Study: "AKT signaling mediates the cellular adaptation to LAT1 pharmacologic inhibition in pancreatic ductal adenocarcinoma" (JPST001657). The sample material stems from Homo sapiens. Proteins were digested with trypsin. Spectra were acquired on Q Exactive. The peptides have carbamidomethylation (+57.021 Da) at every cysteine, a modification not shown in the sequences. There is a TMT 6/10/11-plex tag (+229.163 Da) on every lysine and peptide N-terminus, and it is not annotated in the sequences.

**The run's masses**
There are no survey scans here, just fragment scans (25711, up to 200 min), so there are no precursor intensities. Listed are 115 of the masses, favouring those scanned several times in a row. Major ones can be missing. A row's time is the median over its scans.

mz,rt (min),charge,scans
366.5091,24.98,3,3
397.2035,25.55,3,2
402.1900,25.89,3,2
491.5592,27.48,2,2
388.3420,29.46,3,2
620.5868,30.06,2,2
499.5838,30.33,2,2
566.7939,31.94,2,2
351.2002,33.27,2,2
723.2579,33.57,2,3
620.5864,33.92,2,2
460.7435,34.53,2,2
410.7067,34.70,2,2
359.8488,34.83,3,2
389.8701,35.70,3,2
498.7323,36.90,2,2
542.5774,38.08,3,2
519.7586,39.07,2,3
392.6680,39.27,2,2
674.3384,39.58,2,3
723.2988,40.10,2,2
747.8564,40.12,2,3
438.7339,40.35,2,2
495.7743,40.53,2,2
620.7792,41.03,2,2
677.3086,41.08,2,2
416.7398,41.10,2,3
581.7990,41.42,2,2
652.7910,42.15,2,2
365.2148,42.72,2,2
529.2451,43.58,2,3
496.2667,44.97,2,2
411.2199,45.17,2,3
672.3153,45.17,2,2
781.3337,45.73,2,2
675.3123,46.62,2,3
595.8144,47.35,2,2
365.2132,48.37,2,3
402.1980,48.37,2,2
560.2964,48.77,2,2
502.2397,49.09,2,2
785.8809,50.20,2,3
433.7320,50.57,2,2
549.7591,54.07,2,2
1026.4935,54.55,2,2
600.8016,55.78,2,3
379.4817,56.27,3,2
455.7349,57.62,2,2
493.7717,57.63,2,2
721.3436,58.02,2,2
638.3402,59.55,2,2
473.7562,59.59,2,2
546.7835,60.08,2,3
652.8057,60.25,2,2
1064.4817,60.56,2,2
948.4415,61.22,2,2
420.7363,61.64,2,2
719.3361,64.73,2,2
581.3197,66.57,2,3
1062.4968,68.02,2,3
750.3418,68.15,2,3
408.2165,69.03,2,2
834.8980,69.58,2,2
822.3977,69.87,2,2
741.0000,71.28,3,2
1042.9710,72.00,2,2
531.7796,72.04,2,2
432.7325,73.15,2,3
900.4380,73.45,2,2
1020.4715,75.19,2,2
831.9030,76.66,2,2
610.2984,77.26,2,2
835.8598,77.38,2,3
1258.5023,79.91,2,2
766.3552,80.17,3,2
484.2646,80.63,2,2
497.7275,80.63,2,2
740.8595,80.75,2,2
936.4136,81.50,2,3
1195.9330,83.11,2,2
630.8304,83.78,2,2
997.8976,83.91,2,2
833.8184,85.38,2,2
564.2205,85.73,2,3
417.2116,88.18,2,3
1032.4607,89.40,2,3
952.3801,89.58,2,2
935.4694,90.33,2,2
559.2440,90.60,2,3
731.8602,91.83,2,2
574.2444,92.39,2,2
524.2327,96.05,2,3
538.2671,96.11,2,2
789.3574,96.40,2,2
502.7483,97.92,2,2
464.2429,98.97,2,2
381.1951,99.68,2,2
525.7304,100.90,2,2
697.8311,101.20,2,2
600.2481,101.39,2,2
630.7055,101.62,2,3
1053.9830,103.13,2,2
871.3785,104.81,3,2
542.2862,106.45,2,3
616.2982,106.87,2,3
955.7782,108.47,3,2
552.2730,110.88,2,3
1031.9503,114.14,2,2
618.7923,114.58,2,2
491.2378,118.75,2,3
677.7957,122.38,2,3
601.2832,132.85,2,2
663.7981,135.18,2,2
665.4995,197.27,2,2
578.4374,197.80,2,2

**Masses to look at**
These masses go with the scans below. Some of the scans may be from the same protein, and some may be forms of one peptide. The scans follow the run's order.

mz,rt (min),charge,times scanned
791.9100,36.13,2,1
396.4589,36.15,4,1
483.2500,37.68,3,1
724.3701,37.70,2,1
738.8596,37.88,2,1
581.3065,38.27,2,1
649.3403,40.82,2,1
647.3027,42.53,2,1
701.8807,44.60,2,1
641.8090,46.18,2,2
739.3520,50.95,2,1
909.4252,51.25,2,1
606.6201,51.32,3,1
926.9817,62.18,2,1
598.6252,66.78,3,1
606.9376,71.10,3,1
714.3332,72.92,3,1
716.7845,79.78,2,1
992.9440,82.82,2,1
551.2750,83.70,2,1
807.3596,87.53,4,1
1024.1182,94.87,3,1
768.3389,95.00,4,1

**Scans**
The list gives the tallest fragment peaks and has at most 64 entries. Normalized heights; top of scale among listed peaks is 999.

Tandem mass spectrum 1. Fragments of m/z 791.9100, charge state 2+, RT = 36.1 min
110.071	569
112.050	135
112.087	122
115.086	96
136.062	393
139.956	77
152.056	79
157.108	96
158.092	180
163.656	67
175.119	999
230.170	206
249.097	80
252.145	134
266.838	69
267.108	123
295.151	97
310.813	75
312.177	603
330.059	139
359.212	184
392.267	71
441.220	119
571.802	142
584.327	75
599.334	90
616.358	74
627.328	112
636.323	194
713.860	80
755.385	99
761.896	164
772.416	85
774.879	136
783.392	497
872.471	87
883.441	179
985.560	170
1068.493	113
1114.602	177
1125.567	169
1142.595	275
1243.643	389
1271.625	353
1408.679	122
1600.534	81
Leading candidate: EREQQIEEHR
Certainty: 99%
Other candidates: none found
Protein: Drebrin (DBN1, Q16643)
Fragment annotation: 110.071 is imm. H; 112.087 is imm. R-NH3; 157.108 is y1-H2O; 158.092 is y1-NH3; 175.119 is y1; 230.170 is tag ion; 249.097 is internal EH-H2O; 267.108 is internal EH; 295.151 is y2-NH3; 312.177 is y2; 359.212 is b1; 441.220 is y3; 571.802 is b7++; 616.358 is a3; 627.328 is b3-NH3; 636.323 is b8++; 755.385 is b4-NH3; 772.416 is b4; 783.392 is p-NH3++; 883.441 is b5-NH3; 1068.493 is y8; 1114.602 is a7; 1125.567 is b7-NH3; 1142.595 is b7; 1243.643 is a8; 1271.625 is b8

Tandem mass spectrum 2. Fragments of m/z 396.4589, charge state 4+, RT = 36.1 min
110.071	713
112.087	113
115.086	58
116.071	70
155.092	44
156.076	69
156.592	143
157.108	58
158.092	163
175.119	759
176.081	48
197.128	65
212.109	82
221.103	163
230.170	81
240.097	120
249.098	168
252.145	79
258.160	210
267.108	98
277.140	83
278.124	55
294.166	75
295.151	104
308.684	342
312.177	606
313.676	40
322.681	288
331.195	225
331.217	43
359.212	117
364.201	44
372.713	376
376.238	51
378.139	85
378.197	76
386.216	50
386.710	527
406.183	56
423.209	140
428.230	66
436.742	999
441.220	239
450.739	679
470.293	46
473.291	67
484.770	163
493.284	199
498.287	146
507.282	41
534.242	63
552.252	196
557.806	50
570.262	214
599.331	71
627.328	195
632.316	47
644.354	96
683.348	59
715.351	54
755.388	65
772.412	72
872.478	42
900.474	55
Same neutral mass as scan 1, in a different charge state and at about the same time. The peaks in common include that scan's b1, b4, y1, y2 and y3.
Leading candidate: EREQQIEEHR
Certainty: 99%
Other candidates: none found
Protein: Drebrin (DBN1, Q16643)
Fragment annotation: 110.071 is imm. H; 112.087 is imm. R-NH3; 156.592 is y2++; 157.108 is y1-H2O; 158.092 is y1-NH3; 175.119 is y1; 212.109 is y3-H2O++; 230.170 is tag ion; 249.098 is internal EH-H2O; 258.160 is b2++; 267.108 is internal EH; 294.166 is y2-H2O; 295.151 is y2-NH3; 312.177 is y2; 313.676 is b3-H2O++; 322.681 is b3++; 331.217 is a1; 359.212 is b1; 378.197 is b4-NH3++; 386.710 is b4++; 423.209 is y3-H2O; 441.220 is y3; 450.739 is b5++; 498.287 is b2-NH3; 507.282 is b6++; 552.252 is y4-H2O; 570.262 is y4; 627.328 is b3-NH3; 644.354 is b3; 683.348 is y5; 755.388 is b4-NH3; 772.412 is b4; 872.478 is a5; 900.474 is b5

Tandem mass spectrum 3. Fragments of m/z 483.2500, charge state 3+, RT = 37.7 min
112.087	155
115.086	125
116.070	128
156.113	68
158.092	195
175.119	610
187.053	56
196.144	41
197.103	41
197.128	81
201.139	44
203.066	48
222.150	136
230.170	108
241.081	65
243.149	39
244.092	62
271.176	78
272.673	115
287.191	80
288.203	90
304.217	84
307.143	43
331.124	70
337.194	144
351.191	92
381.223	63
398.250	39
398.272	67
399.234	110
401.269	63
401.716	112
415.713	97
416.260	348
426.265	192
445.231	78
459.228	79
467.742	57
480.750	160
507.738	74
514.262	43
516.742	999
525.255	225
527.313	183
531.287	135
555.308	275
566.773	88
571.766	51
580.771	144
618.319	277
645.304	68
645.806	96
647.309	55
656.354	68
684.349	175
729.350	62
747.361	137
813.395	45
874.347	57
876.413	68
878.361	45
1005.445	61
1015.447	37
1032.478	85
Leading candidate: GREEESDQIR
Certainty: 99%
Other candidates: none found
Protein: Pre-mRNA-splicing factor ATP-dependent RNA helicase PRP16 (DHX38, Q92620)
Fragment annotation: 112.087 is imm. R-NH3; 158.092 is y1-NH3; 175.119 is y1; 203.066 is internal SD; 222.150 is b2++; 230.170 is tag ion; 244.092 is internal DQ; 271.176 is y2-NH3; 287.191 is b1; 288.203 is y2; 331.124 is internal SDQ; 351.191 is b4++; 398.250 is y3-H2O; 399.234 is y3-NH3; 415.713 is b5++; 416.260 is y3; 426.265 is b2-NH3; 459.228 is b6++; 507.738 is b7-H2O++; 514.262 is y4-NH3; 516.742 is b7++; 531.287 is y4; 555.308 is b3-NH3; 571.766 is b8-H2O++; 580.771 is b8++; 618.319 is y5; 684.349 is b4-NH3; 729.350 is y6-H2O; 747.361 is y6; 813.395 is b5-NH3; 1005.445 is y8; 1015.447 is b7-NH3; 1032.478 is b7

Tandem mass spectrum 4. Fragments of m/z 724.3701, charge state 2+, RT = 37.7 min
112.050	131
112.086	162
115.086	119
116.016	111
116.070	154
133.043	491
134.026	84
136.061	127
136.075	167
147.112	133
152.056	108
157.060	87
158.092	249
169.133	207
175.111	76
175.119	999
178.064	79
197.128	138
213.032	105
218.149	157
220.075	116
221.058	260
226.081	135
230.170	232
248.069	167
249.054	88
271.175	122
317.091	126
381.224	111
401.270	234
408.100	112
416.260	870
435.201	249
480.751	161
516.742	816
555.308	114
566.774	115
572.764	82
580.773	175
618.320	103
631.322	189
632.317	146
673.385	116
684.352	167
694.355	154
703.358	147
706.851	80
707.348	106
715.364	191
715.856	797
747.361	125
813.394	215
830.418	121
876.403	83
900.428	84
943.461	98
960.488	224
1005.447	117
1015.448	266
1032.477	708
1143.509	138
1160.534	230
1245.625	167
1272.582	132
The same neutral mass as scan 3, at another charge and at about the same time. Recurring here: scan 3's b7, b7++, b8++, y1, y3, y5, y6 and y8.
Leading candidate: GREEESDQIR
Certainty: 99%
Other candidates: none found
Protein: Pre-mRNA-splicing factor ATP-dependent RNA helicase PRP16 (DHX38, Q92620)
Fragment annotation: 112.086 is imm. R-NH3; 158.092 is y1-NH3; 175.119 is y1; 230.170 is tag ion; 271.175 is y2-NH3; 416.260 is y3; 516.742 is b7++; 555.308 is b3-NH3; 572.764 is y9-NH3++; 580.773 is b8++; 618.320 is y5; 684.352 is b4-NH3; 715.364 is p-H2O++; 715.856 is p-NH3++; 747.361 is y6; 813.394 is b5-NH3; 830.418 is b5; 876.403 is y7; 900.428 is b6-NH3; 1005.447 is y8; 1015.448 is b7-NH3; 1032.477 is b7; 1143.509 is b8-NH3; 1160.534 is b8

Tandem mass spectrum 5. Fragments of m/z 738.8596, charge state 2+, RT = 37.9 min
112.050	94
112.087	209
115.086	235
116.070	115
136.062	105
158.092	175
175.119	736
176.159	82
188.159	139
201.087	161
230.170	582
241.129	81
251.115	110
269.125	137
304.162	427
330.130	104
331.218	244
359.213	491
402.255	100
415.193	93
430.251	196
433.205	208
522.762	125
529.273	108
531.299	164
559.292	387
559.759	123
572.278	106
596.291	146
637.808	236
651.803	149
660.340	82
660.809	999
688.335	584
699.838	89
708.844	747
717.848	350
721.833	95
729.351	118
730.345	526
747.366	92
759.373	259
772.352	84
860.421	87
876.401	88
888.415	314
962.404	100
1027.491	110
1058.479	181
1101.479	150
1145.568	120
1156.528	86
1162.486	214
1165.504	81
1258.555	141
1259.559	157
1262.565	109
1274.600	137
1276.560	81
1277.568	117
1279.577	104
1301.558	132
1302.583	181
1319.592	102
Leading candidate: EAEEAEREER
Certainty: 99%
Other candidates: none found
Protein: DDRGK domain-containing protein 1 (DDRGK1, Q96HY6)
Fragment annotation: 112.087 is imm. R-NH3; 158.092 is y1-NH3; 175.119 is y1; 201.087 is internal AE; 230.170 is tag ion; 304.162 is y2; 330.130 is internal AEE; 331.218 is a1; 359.213 is b1; 402.255 is a2; 415.193 is y3-H2O; 430.251 is b2; 433.205 is y3; 522.762 is b7++; 531.299 is a3; 559.292 is b3; 559.759 is y9++; 572.278 is y4-NH3; 651.803 is b9++; 660.340 is a4; 688.335 is b4; 730.345 is p-NH3++; 759.373 is b5; 772.352 is y6-NH3; 860.421 is a6; 888.415 is b6; 1027.491 is b7-NH3; 1101.479 is y9-NH3; 1156.528 is b8-NH3

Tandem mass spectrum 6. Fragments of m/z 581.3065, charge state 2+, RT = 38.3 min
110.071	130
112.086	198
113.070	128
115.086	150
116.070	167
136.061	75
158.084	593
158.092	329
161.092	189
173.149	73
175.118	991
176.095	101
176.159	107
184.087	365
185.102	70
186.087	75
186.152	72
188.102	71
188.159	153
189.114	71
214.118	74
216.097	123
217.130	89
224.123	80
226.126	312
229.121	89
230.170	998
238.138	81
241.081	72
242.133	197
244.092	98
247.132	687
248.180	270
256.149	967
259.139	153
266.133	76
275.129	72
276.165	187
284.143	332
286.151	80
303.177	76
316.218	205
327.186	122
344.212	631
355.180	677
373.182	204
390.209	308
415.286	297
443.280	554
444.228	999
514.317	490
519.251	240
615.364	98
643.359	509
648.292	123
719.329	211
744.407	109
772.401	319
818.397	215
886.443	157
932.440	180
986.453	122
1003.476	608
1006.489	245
Leading candidate: NVAEENTR
Certainty: 99%
Other candidates: none found
Protein: Ubiquitin carboxyl-terminal hydrolase 16 (USP16, Q9Y5T5)
Fragment annotation: 112.086 is imm. R-NH3; 158.092 is y1-NH3; 175.118 is y1; 230.170 is tag ion; 259.139 is y2-NH3; 276.165 is y2; 316.218 is a1; 344.212 is b1; 373.182 is y3-NH3; 390.209 is y3; 415.286 is a2; 443.280 is b2; 514.317 is b3; 519.251 is y4; 615.364 is a4; 643.359 is b4; 648.292 is y5; 719.329 is y6; 744.407 is a5; 772.401 is b5; 818.397 is y7; 886.443 is b6

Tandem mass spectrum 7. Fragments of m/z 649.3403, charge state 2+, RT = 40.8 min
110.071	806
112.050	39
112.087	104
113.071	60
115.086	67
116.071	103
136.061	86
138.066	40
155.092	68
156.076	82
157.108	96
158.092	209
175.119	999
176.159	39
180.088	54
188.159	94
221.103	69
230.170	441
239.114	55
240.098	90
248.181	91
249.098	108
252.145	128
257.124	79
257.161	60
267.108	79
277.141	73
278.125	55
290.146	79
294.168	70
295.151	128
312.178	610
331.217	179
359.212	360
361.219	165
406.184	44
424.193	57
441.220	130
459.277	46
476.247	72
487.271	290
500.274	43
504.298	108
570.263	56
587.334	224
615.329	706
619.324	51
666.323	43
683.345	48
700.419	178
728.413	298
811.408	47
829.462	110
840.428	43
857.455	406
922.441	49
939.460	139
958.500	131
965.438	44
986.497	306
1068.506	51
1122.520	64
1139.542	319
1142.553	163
Compared with scan 1, this peptide measures about 285.14 Da lighter. Shared peaks include scan 1's b1, y1, y2 and y3. Moved by the same mass: scan 1's b4 to 487.271 (b2 here), b7 to 857.455 (b5 here), b8 to 986.497 (b6 here).
Leading candidate: EQQIEEHR
Certainty: 99%
Other candidates: none found
Protein: Drebrin (DBN1, Q16643)
Fragment annotation: 110.071 is imm. H; 112.087 is imm. R-NH3; 157.108 is y1-H2O; 158.092 is y1-NH3; 175.119 is y1; 230.170 is tag ion; 239.114 is internal EH-CO; 249.098 is internal EH-H2O; 257.124 is internal QQ; 267.108 is internal EH; 294.168 is y2-H2O; 295.151 is y2-NH3; 312.178 is y2; 331.217 is a1; 359.212 is b1; 424.193 is y3-NH3; 441.220 is y3; 459.277 is a2; 487.271 is b2; 570.263 is y4; 587.334 is a3; 615.329 is b3; 666.323 is y5-NH3; 683.345 is y5; 700.419 is a4; 728.413 is b4; 811.408 is y6; 829.462 is a5; 840.428 is b5-NH3; 857.455 is b5; 922.441 is y7-NH3; 939.460 is y7; 958.500 is a6; 986.497 is b6

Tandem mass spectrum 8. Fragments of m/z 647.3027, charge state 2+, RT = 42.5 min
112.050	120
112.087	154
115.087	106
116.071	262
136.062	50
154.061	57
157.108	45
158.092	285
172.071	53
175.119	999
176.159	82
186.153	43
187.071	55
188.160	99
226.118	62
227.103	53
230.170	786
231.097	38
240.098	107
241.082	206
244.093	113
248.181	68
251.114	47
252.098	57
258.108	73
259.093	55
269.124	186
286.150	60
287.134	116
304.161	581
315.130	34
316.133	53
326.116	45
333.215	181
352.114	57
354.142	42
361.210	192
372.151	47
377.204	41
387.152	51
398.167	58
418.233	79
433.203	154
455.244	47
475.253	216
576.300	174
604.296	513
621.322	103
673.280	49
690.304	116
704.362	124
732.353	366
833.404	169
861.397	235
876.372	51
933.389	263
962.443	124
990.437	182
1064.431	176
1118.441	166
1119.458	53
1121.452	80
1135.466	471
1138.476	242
Leading candidate: MGGEQEEER
Certainty: 99%
Other candidates: none found
Protein: Nuclear migration protein nudC (NUDC, Q9Y266)
Fragment annotation: 112.087 is imm. R-NH3; 157.108 is y1-H2O; 158.092 is y1-NH3; 175.119 is y1; 187.071 is internal GE; 230.170 is tag ion; 231.097 is internal EE-CO; 240.098 is internal EQ-H2O; 241.082 is internal EE-H2O; 244.093 is internal GGE; 258.108 is internal EQ; 259.093 is internal EE; 286.150 is y2-H2O; 287.134 is y2-NH3; 304.161 is y2; 315.130 is internal GEQ; 333.215 is a1; 361.210 is b1; 372.151 is internal GGEQ; 387.152 is internal EQE; 418.233 is b2; 433.203 is y3; 475.253 is b3; 576.300 is a4; 604.296 is b4; 673.280 is y5-NH3; 690.304 is y5; 704.362 is a5; 732.353 is b5; 833.404 is a6; 861.397 is b6; 876.372 is y7; 933.389 is y8; 962.443 is a7; 990.437 is b7

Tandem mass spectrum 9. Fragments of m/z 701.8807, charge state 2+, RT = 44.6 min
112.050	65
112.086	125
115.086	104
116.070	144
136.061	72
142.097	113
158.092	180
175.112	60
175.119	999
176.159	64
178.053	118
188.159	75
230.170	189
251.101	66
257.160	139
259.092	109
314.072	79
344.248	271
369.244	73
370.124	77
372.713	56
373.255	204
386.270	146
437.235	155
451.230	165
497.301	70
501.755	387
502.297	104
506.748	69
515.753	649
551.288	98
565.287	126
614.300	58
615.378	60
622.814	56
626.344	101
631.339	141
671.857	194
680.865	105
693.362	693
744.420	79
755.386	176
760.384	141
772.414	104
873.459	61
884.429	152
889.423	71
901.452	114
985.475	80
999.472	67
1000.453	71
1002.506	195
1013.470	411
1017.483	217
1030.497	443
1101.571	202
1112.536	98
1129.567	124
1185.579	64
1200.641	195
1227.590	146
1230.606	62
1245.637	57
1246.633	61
Leading candidate: RQEEEEVVR
Certainty: 99%
Other candidates: none found
Protein: YTH domain-containing family protein 1 (YTHDF1, Q9BYJ9)
Fragment annotation: 112.086 is imm. R-NH3; 158.092 is y1-NH3; 175.119 is y1; 230.170 is tag ion; 257.160 is y2-NH3; 259.092 is internal EE; 373.255 is y3; 386.270 is b1; 451.230 is b5++; 497.301 is b2-NH3; 502.297 is y4; 506.748 is b6-H2O++; 515.753 is b6++; 565.287 is b7++; 615.378 is a3; 626.344 is b3-NH3; 631.339 is y5; 693.362 is p-NH3++; 744.420 is a4; 755.386 is b4-NH3; 760.384 is y6; 772.414 is b4; 873.459 is a5; 884.429 is b5-NH3; 889.423 is y7; 901.452 is b5; 999.472 is y8-H2O; 1000.453 is y8-NH3; 1002.506 is a6; 1013.470 is b6-NH3; 1017.483 is y8; 1030.497 is b6; 1101.571 is a7; 1112.536 is b7-NH3; 1129.567 is b7

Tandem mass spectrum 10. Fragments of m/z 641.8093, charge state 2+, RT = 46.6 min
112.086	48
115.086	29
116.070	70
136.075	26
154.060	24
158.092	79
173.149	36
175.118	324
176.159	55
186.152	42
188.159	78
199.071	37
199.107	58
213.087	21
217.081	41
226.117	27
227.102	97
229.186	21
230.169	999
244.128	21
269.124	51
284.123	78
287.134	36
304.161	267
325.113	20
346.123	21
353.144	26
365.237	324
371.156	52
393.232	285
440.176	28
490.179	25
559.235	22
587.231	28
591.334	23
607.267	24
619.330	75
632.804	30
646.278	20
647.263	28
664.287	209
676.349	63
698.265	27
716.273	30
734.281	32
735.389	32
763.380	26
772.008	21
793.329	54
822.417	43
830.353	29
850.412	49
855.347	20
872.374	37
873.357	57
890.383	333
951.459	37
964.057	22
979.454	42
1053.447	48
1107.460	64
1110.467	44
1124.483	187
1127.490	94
Leading candidate: YPEGSSEER
Certainty: 99%
Other candidates: none found
Protein: Protein-glutamine gamma-glutamyltransferase 2 (TGM2, P21980) (or a close relative)
Fragment annotation: 112.086 is imm. R-NH3; 136.075 is imm. Y; 158.092 is y1-NH3; 175.118 is y1; 199.071 is internal SE-H2O; 199.107 is internal PE-CO; 217.081 is internal SE; 227.102 is internal PE; 230.169 is tag ion; 284.123 is internal PEG; 287.134 is y2-NH3; 304.161 is y2; 346.123 is internal SEE; 365.237 is a1; 371.156 is internal PEGS; 393.232 is b1; 587.231 is internal PEGSSE; 591.334 is a3; 607.267 is y5; 619.330 is b3; 632.804 is p-H2O++; 646.278 is y6-H2O; 647.263 is y6-NH3; 664.287 is y6; 676.349 is b4; 735.389 is a5; 763.380 is b5; 793.329 is y7; 822.417 is a6; 850.412 is b6; 872.374 is y8-H2O; 873.357 is y8-NH3; 890.383 is y8; 951.459 is a7; 979.454 is b7

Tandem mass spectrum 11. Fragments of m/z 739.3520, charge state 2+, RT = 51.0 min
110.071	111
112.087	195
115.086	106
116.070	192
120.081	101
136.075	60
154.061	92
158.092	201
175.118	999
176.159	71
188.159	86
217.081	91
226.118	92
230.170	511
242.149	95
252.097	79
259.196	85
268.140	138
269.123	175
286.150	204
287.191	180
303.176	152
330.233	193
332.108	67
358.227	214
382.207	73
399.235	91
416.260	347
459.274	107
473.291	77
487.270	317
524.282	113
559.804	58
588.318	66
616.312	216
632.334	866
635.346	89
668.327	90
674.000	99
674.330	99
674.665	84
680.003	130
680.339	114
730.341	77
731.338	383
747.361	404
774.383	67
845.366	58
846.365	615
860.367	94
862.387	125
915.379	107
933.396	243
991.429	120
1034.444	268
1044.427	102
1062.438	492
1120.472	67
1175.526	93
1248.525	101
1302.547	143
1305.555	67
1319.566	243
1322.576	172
Leading candidate: GAEEDDSELQR
Certainty: 99%
Other candidates: none found
Protein: Nuclear cap-binding protein subunit 3 (NCBP3, Q53F19)
Fragment annotation: 112.087 is imm. R-NH3; 158.092 is y1-NH3; 175.118 is y1; 217.081 is internal SE; 230.170 is tag ion; 242.149 is internal LQ; 259.196 is a1; 286.150 is y2-NH3; 287.191 is b1; 303.176 is y2; 330.233 is a2; 332.108 is internal DSE; 358.227 is b2; 399.235 is y3-NH3; 416.260 is y3; 459.274 is a3; 487.270 is b3; 588.318 is a4; 616.312 is b4; 632.334 is y5; 730.341 is p-H2O++; 731.338 is b5; 747.361 is y6; 845.366 is y7-NH3; 846.365 is b6; 862.387 is y7; 915.379 is b7-H2O; 933.396 is b7; 991.429 is y8; 1034.444 is a8; 1044.427 is b8-H2O; 1062.438 is b8; 1120.472 is y9; 1175.526 is b9

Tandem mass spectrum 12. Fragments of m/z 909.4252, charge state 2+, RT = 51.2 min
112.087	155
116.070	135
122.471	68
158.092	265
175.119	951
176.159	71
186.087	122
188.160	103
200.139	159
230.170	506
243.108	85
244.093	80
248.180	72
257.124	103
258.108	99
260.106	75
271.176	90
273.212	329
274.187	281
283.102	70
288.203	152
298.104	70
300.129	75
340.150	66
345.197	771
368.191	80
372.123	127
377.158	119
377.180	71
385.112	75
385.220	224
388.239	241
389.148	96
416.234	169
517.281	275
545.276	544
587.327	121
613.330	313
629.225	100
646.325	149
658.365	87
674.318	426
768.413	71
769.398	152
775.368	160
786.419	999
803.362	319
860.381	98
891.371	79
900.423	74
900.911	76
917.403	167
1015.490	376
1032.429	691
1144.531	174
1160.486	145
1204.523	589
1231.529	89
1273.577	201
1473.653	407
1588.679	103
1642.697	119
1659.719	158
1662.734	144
Leading candidate: DAEEEGGDQAGQNIR
Certainty: 99%
Other candidates: none found
Protein: Pre-mRNA-splicing factor ATP-dependent RNA helicase PRP16 (DHX38, Q92620)
Fragment annotation: 112.087 is imm. R-NH3; 158.092 is y1-NH3; 175.119 is y1; 186.087 is internal GQ; 230.170 is tag ion; 243.108 is internal QN; 244.093 is internal DQ; 257.124 is internal QAG; 271.176 is y2-NH3; 288.203 is y2; 300.129 is internal GQN; 345.197 is b1; 385.220 is y3-NH3; 388.239 is a2; 416.234 is b2; 517.281 is a3; 545.276 is b3; 587.327 is y5; 646.325 is a4; 658.365 is y6; 674.318 is b4; 769.398 is y7-NH3; 775.368 is a5; 786.419 is y7; 803.362 is b5; 860.381 is b6; 900.423 is p-H2O++; 900.911 is p-NH3++; 917.403 is b7; 1015.490 is y10; 1032.429 is b8; 1144.531 is y11; 1160.486 is b9; 1231.529 is b10; 1273.577 is y12; 1473.653 is y14

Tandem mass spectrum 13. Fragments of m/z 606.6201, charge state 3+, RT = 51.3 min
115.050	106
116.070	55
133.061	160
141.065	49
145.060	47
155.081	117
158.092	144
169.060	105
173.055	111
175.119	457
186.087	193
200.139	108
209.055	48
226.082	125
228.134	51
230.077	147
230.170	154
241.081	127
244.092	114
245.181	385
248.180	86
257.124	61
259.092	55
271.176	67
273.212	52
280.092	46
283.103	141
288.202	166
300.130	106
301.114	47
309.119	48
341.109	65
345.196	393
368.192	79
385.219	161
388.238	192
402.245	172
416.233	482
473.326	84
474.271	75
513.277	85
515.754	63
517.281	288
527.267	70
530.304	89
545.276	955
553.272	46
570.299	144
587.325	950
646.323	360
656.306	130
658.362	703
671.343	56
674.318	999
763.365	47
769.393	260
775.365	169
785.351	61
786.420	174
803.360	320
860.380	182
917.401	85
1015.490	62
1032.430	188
Same neutral mass as scan 12, at another charge and at about the same time. The peaks in common include scan 12's b7, b8, y1, y2, y5, y6, y7 and y10.
Leading candidate: DAEEEGGDQAGQNIR
Certainty: 99%
Other candidates: none found
Protein: Pre-mRNA-splicing factor ATP-dependent RNA helicase PRP16 (DHX38, Q92620)
Fragment annotation: 115.050 is internal GG; 145.060 is internal GD-CO; 158.092 is y1-NH3; 173.055 is internal GD; 175.119 is y1; 186.087 is internal GQ; 200.139 is internal NI-CO; 228.134 is internal NI; 230.077 is internal GGD; 230.170 is tag ion; 241.081 is internal EE-H2O; 244.092 is internal DQ; 257.124 is internal QAG; 259.092 is internal EE; 271.176 is y2-NH3; 288.202 is y2; 300.130 is internal GQN; 301.114 is internal GDQ; 345.196 is b1; 385.219 is y3-NH3; 388.238 is a2; 402.245 is y3; 416.233 is b2; 513.277 is y4-NH3; 517.281 is a3; 527.267 is b3-H2O; 530.304 is y4; 545.276 is b3; 570.299 is y5-NH3; 587.325 is y5; 646.323 is a4; 656.306 is b4-H2O; 658.362 is y6; 674.318 is b4; 769.393 is y7-NH3; 775.365 is a5; 785.351 is b5-H2O; 786.420 is y7; 803.360 is b5; 860.380 is b6; 917.401 is b7; 1015.490 is y10; 1032.430 is b8

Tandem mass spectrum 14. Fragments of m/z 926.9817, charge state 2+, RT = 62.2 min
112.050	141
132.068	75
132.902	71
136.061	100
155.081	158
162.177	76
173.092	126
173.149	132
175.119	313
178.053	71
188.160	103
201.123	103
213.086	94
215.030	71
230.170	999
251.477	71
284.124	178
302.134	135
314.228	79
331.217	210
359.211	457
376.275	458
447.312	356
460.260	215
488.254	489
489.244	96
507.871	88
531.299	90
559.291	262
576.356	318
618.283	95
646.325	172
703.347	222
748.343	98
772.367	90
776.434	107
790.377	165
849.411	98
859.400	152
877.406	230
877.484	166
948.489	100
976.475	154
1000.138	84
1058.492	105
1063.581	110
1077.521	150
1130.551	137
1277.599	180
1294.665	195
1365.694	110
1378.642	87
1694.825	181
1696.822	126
Leading candidate: EEASGSSVTAEEAK
Certainty: 99%
Other candidates: none found
Protein: X-ray repair cross-complementing protein 5 (XRCC5, P13010)
Fragment annotation: 155.081 is internal TA-H2O; 173.092 is internal TA; 201.123 is internal VT; 230.170 is tag ion; 284.124 is internal TAE-H2O; 302.134 is internal TAE; 331.217 is a1; 359.211 is b1; 376.275 is y1; 447.312 is y2; 460.260 is a2; 488.254 is b2; 531.299 is a3; 559.291 is b3; 576.356 is y3; 646.325 is b4; 703.347 is b5; 772.367 is b6-H2O; 776.434 is y5; 790.377 is b6; 849.411 is a7; 859.400 is b7-H2O; 877.406 is b7; 877.484 is y6; 976.475 is b8; 1063.581 is y8; 1077.521 is b9; 1130.551 is b10-H2O; 1277.599 is b11; 1294.665 is y11; 1365.694 is y12

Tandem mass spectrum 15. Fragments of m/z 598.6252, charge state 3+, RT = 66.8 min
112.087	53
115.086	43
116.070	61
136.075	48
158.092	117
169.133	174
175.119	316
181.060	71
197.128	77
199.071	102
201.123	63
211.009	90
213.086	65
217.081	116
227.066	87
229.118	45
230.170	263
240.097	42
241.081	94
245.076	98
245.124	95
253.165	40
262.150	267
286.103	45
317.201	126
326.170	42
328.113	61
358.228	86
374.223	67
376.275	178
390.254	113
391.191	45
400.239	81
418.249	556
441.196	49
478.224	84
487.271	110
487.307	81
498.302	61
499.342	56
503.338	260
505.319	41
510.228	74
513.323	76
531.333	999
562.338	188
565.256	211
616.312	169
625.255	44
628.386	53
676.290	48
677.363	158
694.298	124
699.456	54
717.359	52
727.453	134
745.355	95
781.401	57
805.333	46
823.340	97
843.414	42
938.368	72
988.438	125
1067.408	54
Leading candidate: STLPVEDEESSESR
Certainty: 99%
Other candidates: none found
Protein: General transcription factor II-I (GTF2I, P78347)
Fragment annotation: 112.087 is imm. R-NH3; 158.092 is y1-NH3; 169.133 is internal PV-CO; 175.119 is y1; 197.128 is internal PV; 199.071 is internal ES-H2O; 201.123 is internal VE-CO; 217.081 is internal ES; 227.066 is internal ED-H2O; 229.118 is internal VE; 230.170 is tag ion; 245.076 is internal ED; 245.124 is y2-NH3; 262.150 is y2; 317.201 is b1; 326.170 is internal PVE; 390.254 is a2; 391.191 is y3; 400.239 is b2-H2O; 418.249 is b2; 441.196 is internal PVED; 478.224 is y4; 503.338 is a3; 513.323 is b3-H2O; 531.333 is b3; 565.256 is y5; 628.386 is b4; 676.290 is y6-H2O; 694.298 is y6; 699.456 is a5; 727.453 is b5; 805.333 is y7-H2O; 823.340 is y7; 938.368 is y8; 1067.408 is y9

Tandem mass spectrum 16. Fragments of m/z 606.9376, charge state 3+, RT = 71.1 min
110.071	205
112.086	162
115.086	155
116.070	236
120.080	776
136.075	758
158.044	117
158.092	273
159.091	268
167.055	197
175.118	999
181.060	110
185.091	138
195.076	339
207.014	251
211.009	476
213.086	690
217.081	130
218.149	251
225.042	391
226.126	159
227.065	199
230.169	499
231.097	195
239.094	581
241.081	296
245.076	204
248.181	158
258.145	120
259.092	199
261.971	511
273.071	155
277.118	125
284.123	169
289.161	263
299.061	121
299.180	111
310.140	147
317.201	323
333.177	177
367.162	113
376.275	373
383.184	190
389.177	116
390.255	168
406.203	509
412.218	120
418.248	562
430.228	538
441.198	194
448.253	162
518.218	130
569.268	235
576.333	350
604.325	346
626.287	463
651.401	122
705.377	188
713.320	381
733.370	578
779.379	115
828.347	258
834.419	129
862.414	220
Leading candidate: STWEEEDSGYGSSR
Certainty: 99%
Other candidates: none found
Protein: Pre-mRNA-splicing factor ATP-dependent RNA helicase PRP16 (DHX38, Q92620)
Fragment annotation: 112.086 is imm. R-NH3; 136.075 is imm. Y; 158.092 is y1-NH3; 159.091 is imm. W; 175.118 is y1; 230.169 is tag ion; 317.201 is b1; 389.177 is y4-NH3; 390.255 is a2; 406.203 is y4; 418.248 is b2; 569.268 is y5; 576.333 is a3; 604.325 is b3; 626.287 is y6; 705.377 is a4; 713.320 is y7; 733.370 is b4; 828.347 is y8; 834.419 is a5; 862.414 is b5

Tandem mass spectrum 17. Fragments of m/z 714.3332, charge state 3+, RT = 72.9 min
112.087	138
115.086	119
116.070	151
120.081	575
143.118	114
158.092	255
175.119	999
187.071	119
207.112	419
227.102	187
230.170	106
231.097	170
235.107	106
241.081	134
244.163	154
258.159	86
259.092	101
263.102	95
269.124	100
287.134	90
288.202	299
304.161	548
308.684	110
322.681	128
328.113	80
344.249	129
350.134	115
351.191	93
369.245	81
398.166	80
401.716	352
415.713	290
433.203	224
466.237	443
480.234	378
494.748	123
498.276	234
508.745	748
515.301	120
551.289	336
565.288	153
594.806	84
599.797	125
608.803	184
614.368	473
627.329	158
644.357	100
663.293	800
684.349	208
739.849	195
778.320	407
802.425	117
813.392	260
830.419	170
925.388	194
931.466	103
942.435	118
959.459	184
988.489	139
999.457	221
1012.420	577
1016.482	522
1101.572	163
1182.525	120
Leading candidate: REEGEEGISFDTEEER
Certainty: 99%
Other candidates: none found
Protein: Pre-mRNA-splicing factor ATP-dependent RNA helicase PRP16 (DHX38, Q92620)
Fragment annotation: 112.087 is imm. R-NH3; 120.081 is imm. F; 158.092 is y1-NH3; 175.119 is y1; 187.071 is internal EG; 207.112 is internal SF-CO; 230.170 is tag ion; 231.097 is internal TE; 235.107 is internal SF; 241.081 is internal EE-H2O; 258.159 is b2++; 259.092 is internal EE; 263.102 is internal FD; 287.134 is y2-NH3; 304.161 is y2; 322.681 is b3++; 350.134 is internal SFD; 351.191 is b4++; 415.713 is b5++; 433.203 is y3; 480.234 is b6++; 508.745 is b7++; 565.288 is b8++; 599.797 is b9-H2O++; 608.803 is b9++; 627.329 is b3-NH3; 644.357 is b3; 663.293 is y5; 684.349 is b4-NH3; 739.849 is b11++; 778.320 is y6; 802.425 is a5; 813.392 is b5-NH3; 830.419 is b5; 925.388 is y7; 931.466 is a6; 942.435 is b6-NH3; 959.459 is b6; 988.489 is a7; 999.457 is b7-NH3; 1012.420 is y8; 1016.482 is b7; 1182.525 is y10

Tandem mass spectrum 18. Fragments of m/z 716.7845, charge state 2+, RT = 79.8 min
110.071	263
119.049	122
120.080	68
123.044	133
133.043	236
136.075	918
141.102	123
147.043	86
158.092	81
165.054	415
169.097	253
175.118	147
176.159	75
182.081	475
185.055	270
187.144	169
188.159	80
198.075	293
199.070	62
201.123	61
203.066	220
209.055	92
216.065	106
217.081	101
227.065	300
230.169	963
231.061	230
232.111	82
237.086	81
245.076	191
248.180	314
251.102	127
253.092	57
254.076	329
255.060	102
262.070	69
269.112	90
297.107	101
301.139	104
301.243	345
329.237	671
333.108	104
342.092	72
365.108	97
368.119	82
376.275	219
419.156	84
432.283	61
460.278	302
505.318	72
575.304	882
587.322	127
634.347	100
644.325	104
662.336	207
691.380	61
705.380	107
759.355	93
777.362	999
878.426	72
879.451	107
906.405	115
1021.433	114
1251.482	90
Leading candidate: VMDSDEDDDY
Certainty: 99%
Other candidates: none found
Protein: Programmed cell death protein 5 (PDCD5, O14737)
Fragment annotation: 136.075 is imm. Y; 182.081 is y1; 185.055 is internal DS-H2O; 203.066 is internal DS; 217.081 is internal DE-CO; 227.065 is internal DE-H2O; 230.169 is tag ion; 231.061 is internal DD; 245.076 is internal DE; 297.107 is y2; 301.243 is a1; 329.237 is b1; 432.283 is a2; 460.278 is b2; 575.304 is b3; 644.325 is b4-H2O; 662.336 is b4; 759.355 is b5-H2O; 777.362 is b5; 906.405 is b6; 1021.433 is b7; 1251.482 is b9

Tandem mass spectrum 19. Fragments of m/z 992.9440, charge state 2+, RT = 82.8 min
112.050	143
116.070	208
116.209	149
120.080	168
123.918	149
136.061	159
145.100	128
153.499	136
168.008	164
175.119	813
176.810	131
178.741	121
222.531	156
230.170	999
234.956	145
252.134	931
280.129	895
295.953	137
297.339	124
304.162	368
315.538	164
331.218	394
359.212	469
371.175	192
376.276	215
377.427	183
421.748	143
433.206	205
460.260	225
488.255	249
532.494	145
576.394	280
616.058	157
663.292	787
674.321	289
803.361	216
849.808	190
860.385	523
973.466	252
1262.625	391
Against scan 17, the neutral mass is about 156.10 Da lighter. Recurring here: scan 17's y1, y2, y3 and y5. Shifted by that mass: scan 17's b3 to 488.255 (b2 here), b5 to 674.321 (b4 here), b6 to 803.361 (b5 here), b7 to 860.385 (b6 here).
Leading candidate: EEGEEGISFDTEEER
Certainty: 99%
Other candidates: none found
Protein: Pre-mRNA-splicing factor ATP-dependent RNA helicase PRP16 (DHX38, Q92620)
Fragment annotation: 120.080 is imm. F; 175.119 is y1; 230.170 is tag ion; 304.162 is y2; 331.218 is a1; 359.212 is b1; 433.206 is y3; 460.260 is a2; 488.255 is b2; 663.292 is y5; 674.321 is b4; 803.361 is b5; 860.385 is b6; 973.466 is b7

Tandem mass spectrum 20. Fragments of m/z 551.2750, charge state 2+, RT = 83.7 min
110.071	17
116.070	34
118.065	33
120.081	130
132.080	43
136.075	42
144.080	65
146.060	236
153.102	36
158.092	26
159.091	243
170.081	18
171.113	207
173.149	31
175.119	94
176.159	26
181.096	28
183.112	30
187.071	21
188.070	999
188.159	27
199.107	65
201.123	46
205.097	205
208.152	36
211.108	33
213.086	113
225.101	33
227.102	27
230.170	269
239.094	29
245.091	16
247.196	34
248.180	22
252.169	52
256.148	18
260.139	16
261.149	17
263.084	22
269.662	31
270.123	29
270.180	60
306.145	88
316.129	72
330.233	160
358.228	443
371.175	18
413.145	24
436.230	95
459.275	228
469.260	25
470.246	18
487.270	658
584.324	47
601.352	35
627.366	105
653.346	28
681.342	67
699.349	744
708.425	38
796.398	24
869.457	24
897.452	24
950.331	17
Leading candidate: QEPDPTW
Certainty: 99%
Other candidates: none found
Protein: General transcription factor II-I (GTF2I, P78347)
Fragment annotation: 159.091 is imm. W; 171.113 is internal PT-CO; 181.096 is internal PT-H2O; 199.107 is internal PT; 205.097 is y1; 213.086 is internal PD; 227.102 is internal EP; 230.170 is tag ion; 306.145 is y2; 330.233 is a1; 358.228 is b1; 459.275 is a2; 469.260 is b2-H2O; 470.246 is b2-NH3; 487.270 is b2; 584.324 is b3; 681.342 is b4-H2O; 699.349 is b4; 796.398 is b5; 869.457 is a6; 897.452 is b6

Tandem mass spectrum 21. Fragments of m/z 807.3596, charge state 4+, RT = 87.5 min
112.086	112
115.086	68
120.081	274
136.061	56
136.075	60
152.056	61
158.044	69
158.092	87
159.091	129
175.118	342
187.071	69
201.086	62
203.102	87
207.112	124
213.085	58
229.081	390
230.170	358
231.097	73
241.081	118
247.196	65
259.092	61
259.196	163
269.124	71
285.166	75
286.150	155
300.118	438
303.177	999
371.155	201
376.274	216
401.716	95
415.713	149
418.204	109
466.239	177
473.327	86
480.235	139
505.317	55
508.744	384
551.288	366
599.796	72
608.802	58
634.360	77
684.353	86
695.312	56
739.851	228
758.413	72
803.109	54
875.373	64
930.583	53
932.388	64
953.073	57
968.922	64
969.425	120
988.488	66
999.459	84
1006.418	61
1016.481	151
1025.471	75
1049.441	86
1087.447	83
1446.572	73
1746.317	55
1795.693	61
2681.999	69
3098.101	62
Relative to scan 17, this peptide measures about 1085.43 Da heavier. The peaks in common include that scan's b5++, b6++, b7, b7++, b9++, b11++ and y1.
Leading candidate: REEGEEGISFDTEEERQQWEDDQR
Certainty: 90%
Other candidates: none found
Protein: Pre-mRNA-splicing factor ATP-dependent RNA helicase PRP16 (DHX38, Q92620)
Fragment annotation: 112.086 is imm. R-NH3; 120.081 is imm. F; 158.092 is y1-NH3; 159.091 is imm. W; 175.118 is y1; 187.071 is internal EG; 203.102 is internal TE-CO; 213.085 is internal TE-H2O; 230.170 is tag ion; 231.097 is internal TE; 241.081 is internal EE-H2O; 259.092 is internal EE; 285.166 is y2-H2O; 286.150 is y2-NH3; 303.177 is y2; 415.713 is b5++; 418.204 is y3; 480.235 is b6++; 508.744 is b7++; 599.796 is b9-H2O++; 608.802 is b9++; 684.353 is b4-NH3; 695.312 is y10++; 739.851 is b11++; 803.109 is p-NH3++++; 932.388 is y14++; 988.488 is a7; 999.459 is b7-NH3; 1016.481 is b7; 1049.441 is y16++; 1087.447 is y8-NH3

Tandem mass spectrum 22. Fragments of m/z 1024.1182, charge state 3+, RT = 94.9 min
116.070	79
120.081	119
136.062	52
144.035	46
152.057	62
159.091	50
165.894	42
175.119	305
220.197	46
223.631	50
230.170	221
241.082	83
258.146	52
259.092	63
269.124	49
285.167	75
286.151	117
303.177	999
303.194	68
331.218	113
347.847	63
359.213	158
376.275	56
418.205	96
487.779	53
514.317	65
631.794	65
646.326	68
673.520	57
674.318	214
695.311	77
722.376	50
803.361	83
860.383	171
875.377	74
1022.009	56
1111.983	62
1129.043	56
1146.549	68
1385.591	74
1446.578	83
Compared with scan 21, the neutral mass is about 156.08 Da lighter. Shared peaks include that scan's y1, y2, y3 and y10++.
Leading candidate: EEGEEGISFDTEEERQQWEDDQR
Certainty: 90%
Other candidates: none found
Protein: Pre-mRNA-splicing factor ATP-dependent RNA helicase PRP16 (DHX38, Q92620)
Fragment annotation: 120.081 is imm. F; 159.091 is imm. W; 175.119 is y1; 230.170 is tag ion; 241.082 is internal EE-H2O; 258.146 is internal GIS; 259.092 is internal EE; 285.167 is y2-H2O; 286.151 is y2-NH3; 303.177 is y2; 331.218 is a1; 359.213 is b1; 418.205 is y3; 646.326 is a4; 674.318 is b4; 695.311 is y10++; 803.361 is b5; 860.383 is b6

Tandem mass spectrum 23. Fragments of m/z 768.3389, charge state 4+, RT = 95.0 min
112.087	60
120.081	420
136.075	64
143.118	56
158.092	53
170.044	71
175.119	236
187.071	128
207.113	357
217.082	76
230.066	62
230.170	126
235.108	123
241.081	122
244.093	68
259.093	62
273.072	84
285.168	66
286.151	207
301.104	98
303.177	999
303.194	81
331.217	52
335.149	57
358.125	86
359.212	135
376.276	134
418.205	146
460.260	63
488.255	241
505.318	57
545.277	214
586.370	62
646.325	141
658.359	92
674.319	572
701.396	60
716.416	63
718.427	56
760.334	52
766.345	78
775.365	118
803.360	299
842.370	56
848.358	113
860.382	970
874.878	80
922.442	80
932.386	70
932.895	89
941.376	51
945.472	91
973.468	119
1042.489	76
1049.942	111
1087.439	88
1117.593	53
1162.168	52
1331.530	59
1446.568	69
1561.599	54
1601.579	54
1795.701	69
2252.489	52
The same neutral mass as scan 22, in a different charge state and at about the same time. Shared peaks include scan 22's b1, b4, b5, b6, y1, y2 and y3.
Leading candidate: EEGEEGISFDTEEERQQWEDDQR
Certainty: 99%
Other candidates: none found
Protein: Pre-mRNA-splicing factor ATP-dependent RNA helicase PRP16 (DHX38, Q92620)
Fragment annotation: 112.087 is imm. R-NH3; 120.081 is imm. F; 158.092 is y1-NH3; 175.119 is y1; 187.071 is internal EG; 207.113 is internal SF-CO; 217.082 is internal DT; 230.170 is tag ion; 235.108 is internal SF; 241.081 is internal EE-H2O; 244.093 is internal DQ; 259.093 is internal EE; 285.168 is y2-H2O; 286.151 is y2-NH3; 303.177 is y2; 331.217 is a1; 359.212 is b1; 418.205 is y3; 460.260 is a2; 488.255 is b2; 545.277 is b3; 646.325 is a4; 674.319 is b4; 775.365 is a5; 803.360 is b5; 842.370 is b6-H2O; 848.358 is y6; 860.382 is b6; 874.878 is y13++; 932.386 is y14++; 932.895 is y14++ isotope; 945.472 is a7; 973.468 is b7; 1042.489 is b8-H2O; 1087.439 is y8-NH3

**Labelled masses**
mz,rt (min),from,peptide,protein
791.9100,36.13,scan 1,EREQQIEEHR,DBN1
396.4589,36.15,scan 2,EREQQIEEHR,DBN1
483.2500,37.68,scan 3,GREEESDQIR,DHX38
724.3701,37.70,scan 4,GREEESDQIR,DHX38
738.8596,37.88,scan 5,EAEEAEREER,DDRGK1
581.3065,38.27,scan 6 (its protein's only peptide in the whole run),NVAEENTR,USP16 (rests on one peptide)
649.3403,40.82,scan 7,EQQIEEHR,DBN1
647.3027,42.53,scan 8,MGGEQEEER,NUDC
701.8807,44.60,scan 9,RQEEEEVVR,YTHDF1
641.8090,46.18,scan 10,YPEGSSEER,TGM2 (or a close relative)
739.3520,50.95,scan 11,GAEEDDSELQR,NCBP3
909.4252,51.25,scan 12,DAEEEGGDQAGQNIR,DHX38
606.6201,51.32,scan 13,DAEEEGGDQAGQNIR,DHX38
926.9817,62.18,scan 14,EEASGSSVTAEEAK,XRCC5
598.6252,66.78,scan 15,STLPVEDEESSESR,GTF2I
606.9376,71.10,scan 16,STWEEEDSGYGSSR,DHX38
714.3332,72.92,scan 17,REEGEEGISFDTEEER,DHX38
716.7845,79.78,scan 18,VMDSDEDDDY,PDCD5
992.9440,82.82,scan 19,EEGEEGISFDTEEER,DHX38
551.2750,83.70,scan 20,QEPDPTW,GTF2I
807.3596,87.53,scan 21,REEGEEGISFDTEEERQQWEDDQR,DHX38
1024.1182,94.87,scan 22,EEGEEGISFDTEEERQQWEDDQR,DHX38
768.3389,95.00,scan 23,EEGEEGISFDTEEERQQWEDDQR,DHX38

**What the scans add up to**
- Scans 1, 2 and 7: 2 peptides of Drebrin (DBN1, Q16643). These scans cover residues 227-236 of its 649 residues.
- Scans 3, 4, 12, 13, 16, 17, 19, 21, 22 and 23: 7 peptides of Pre-mRNA-splicing factor ATP-dependent RNA helicase PRP16 (DHX38, Q92620). These scans cover residues 91-105, 213-226, 297-320 and 989-998 of its 1227 residues.
- Scans 15 and 20: 2 peptides of General transcription factor II-I (GTF2I, P78347). These scans cover residues 7-20 and 992-998 of its 998 residues.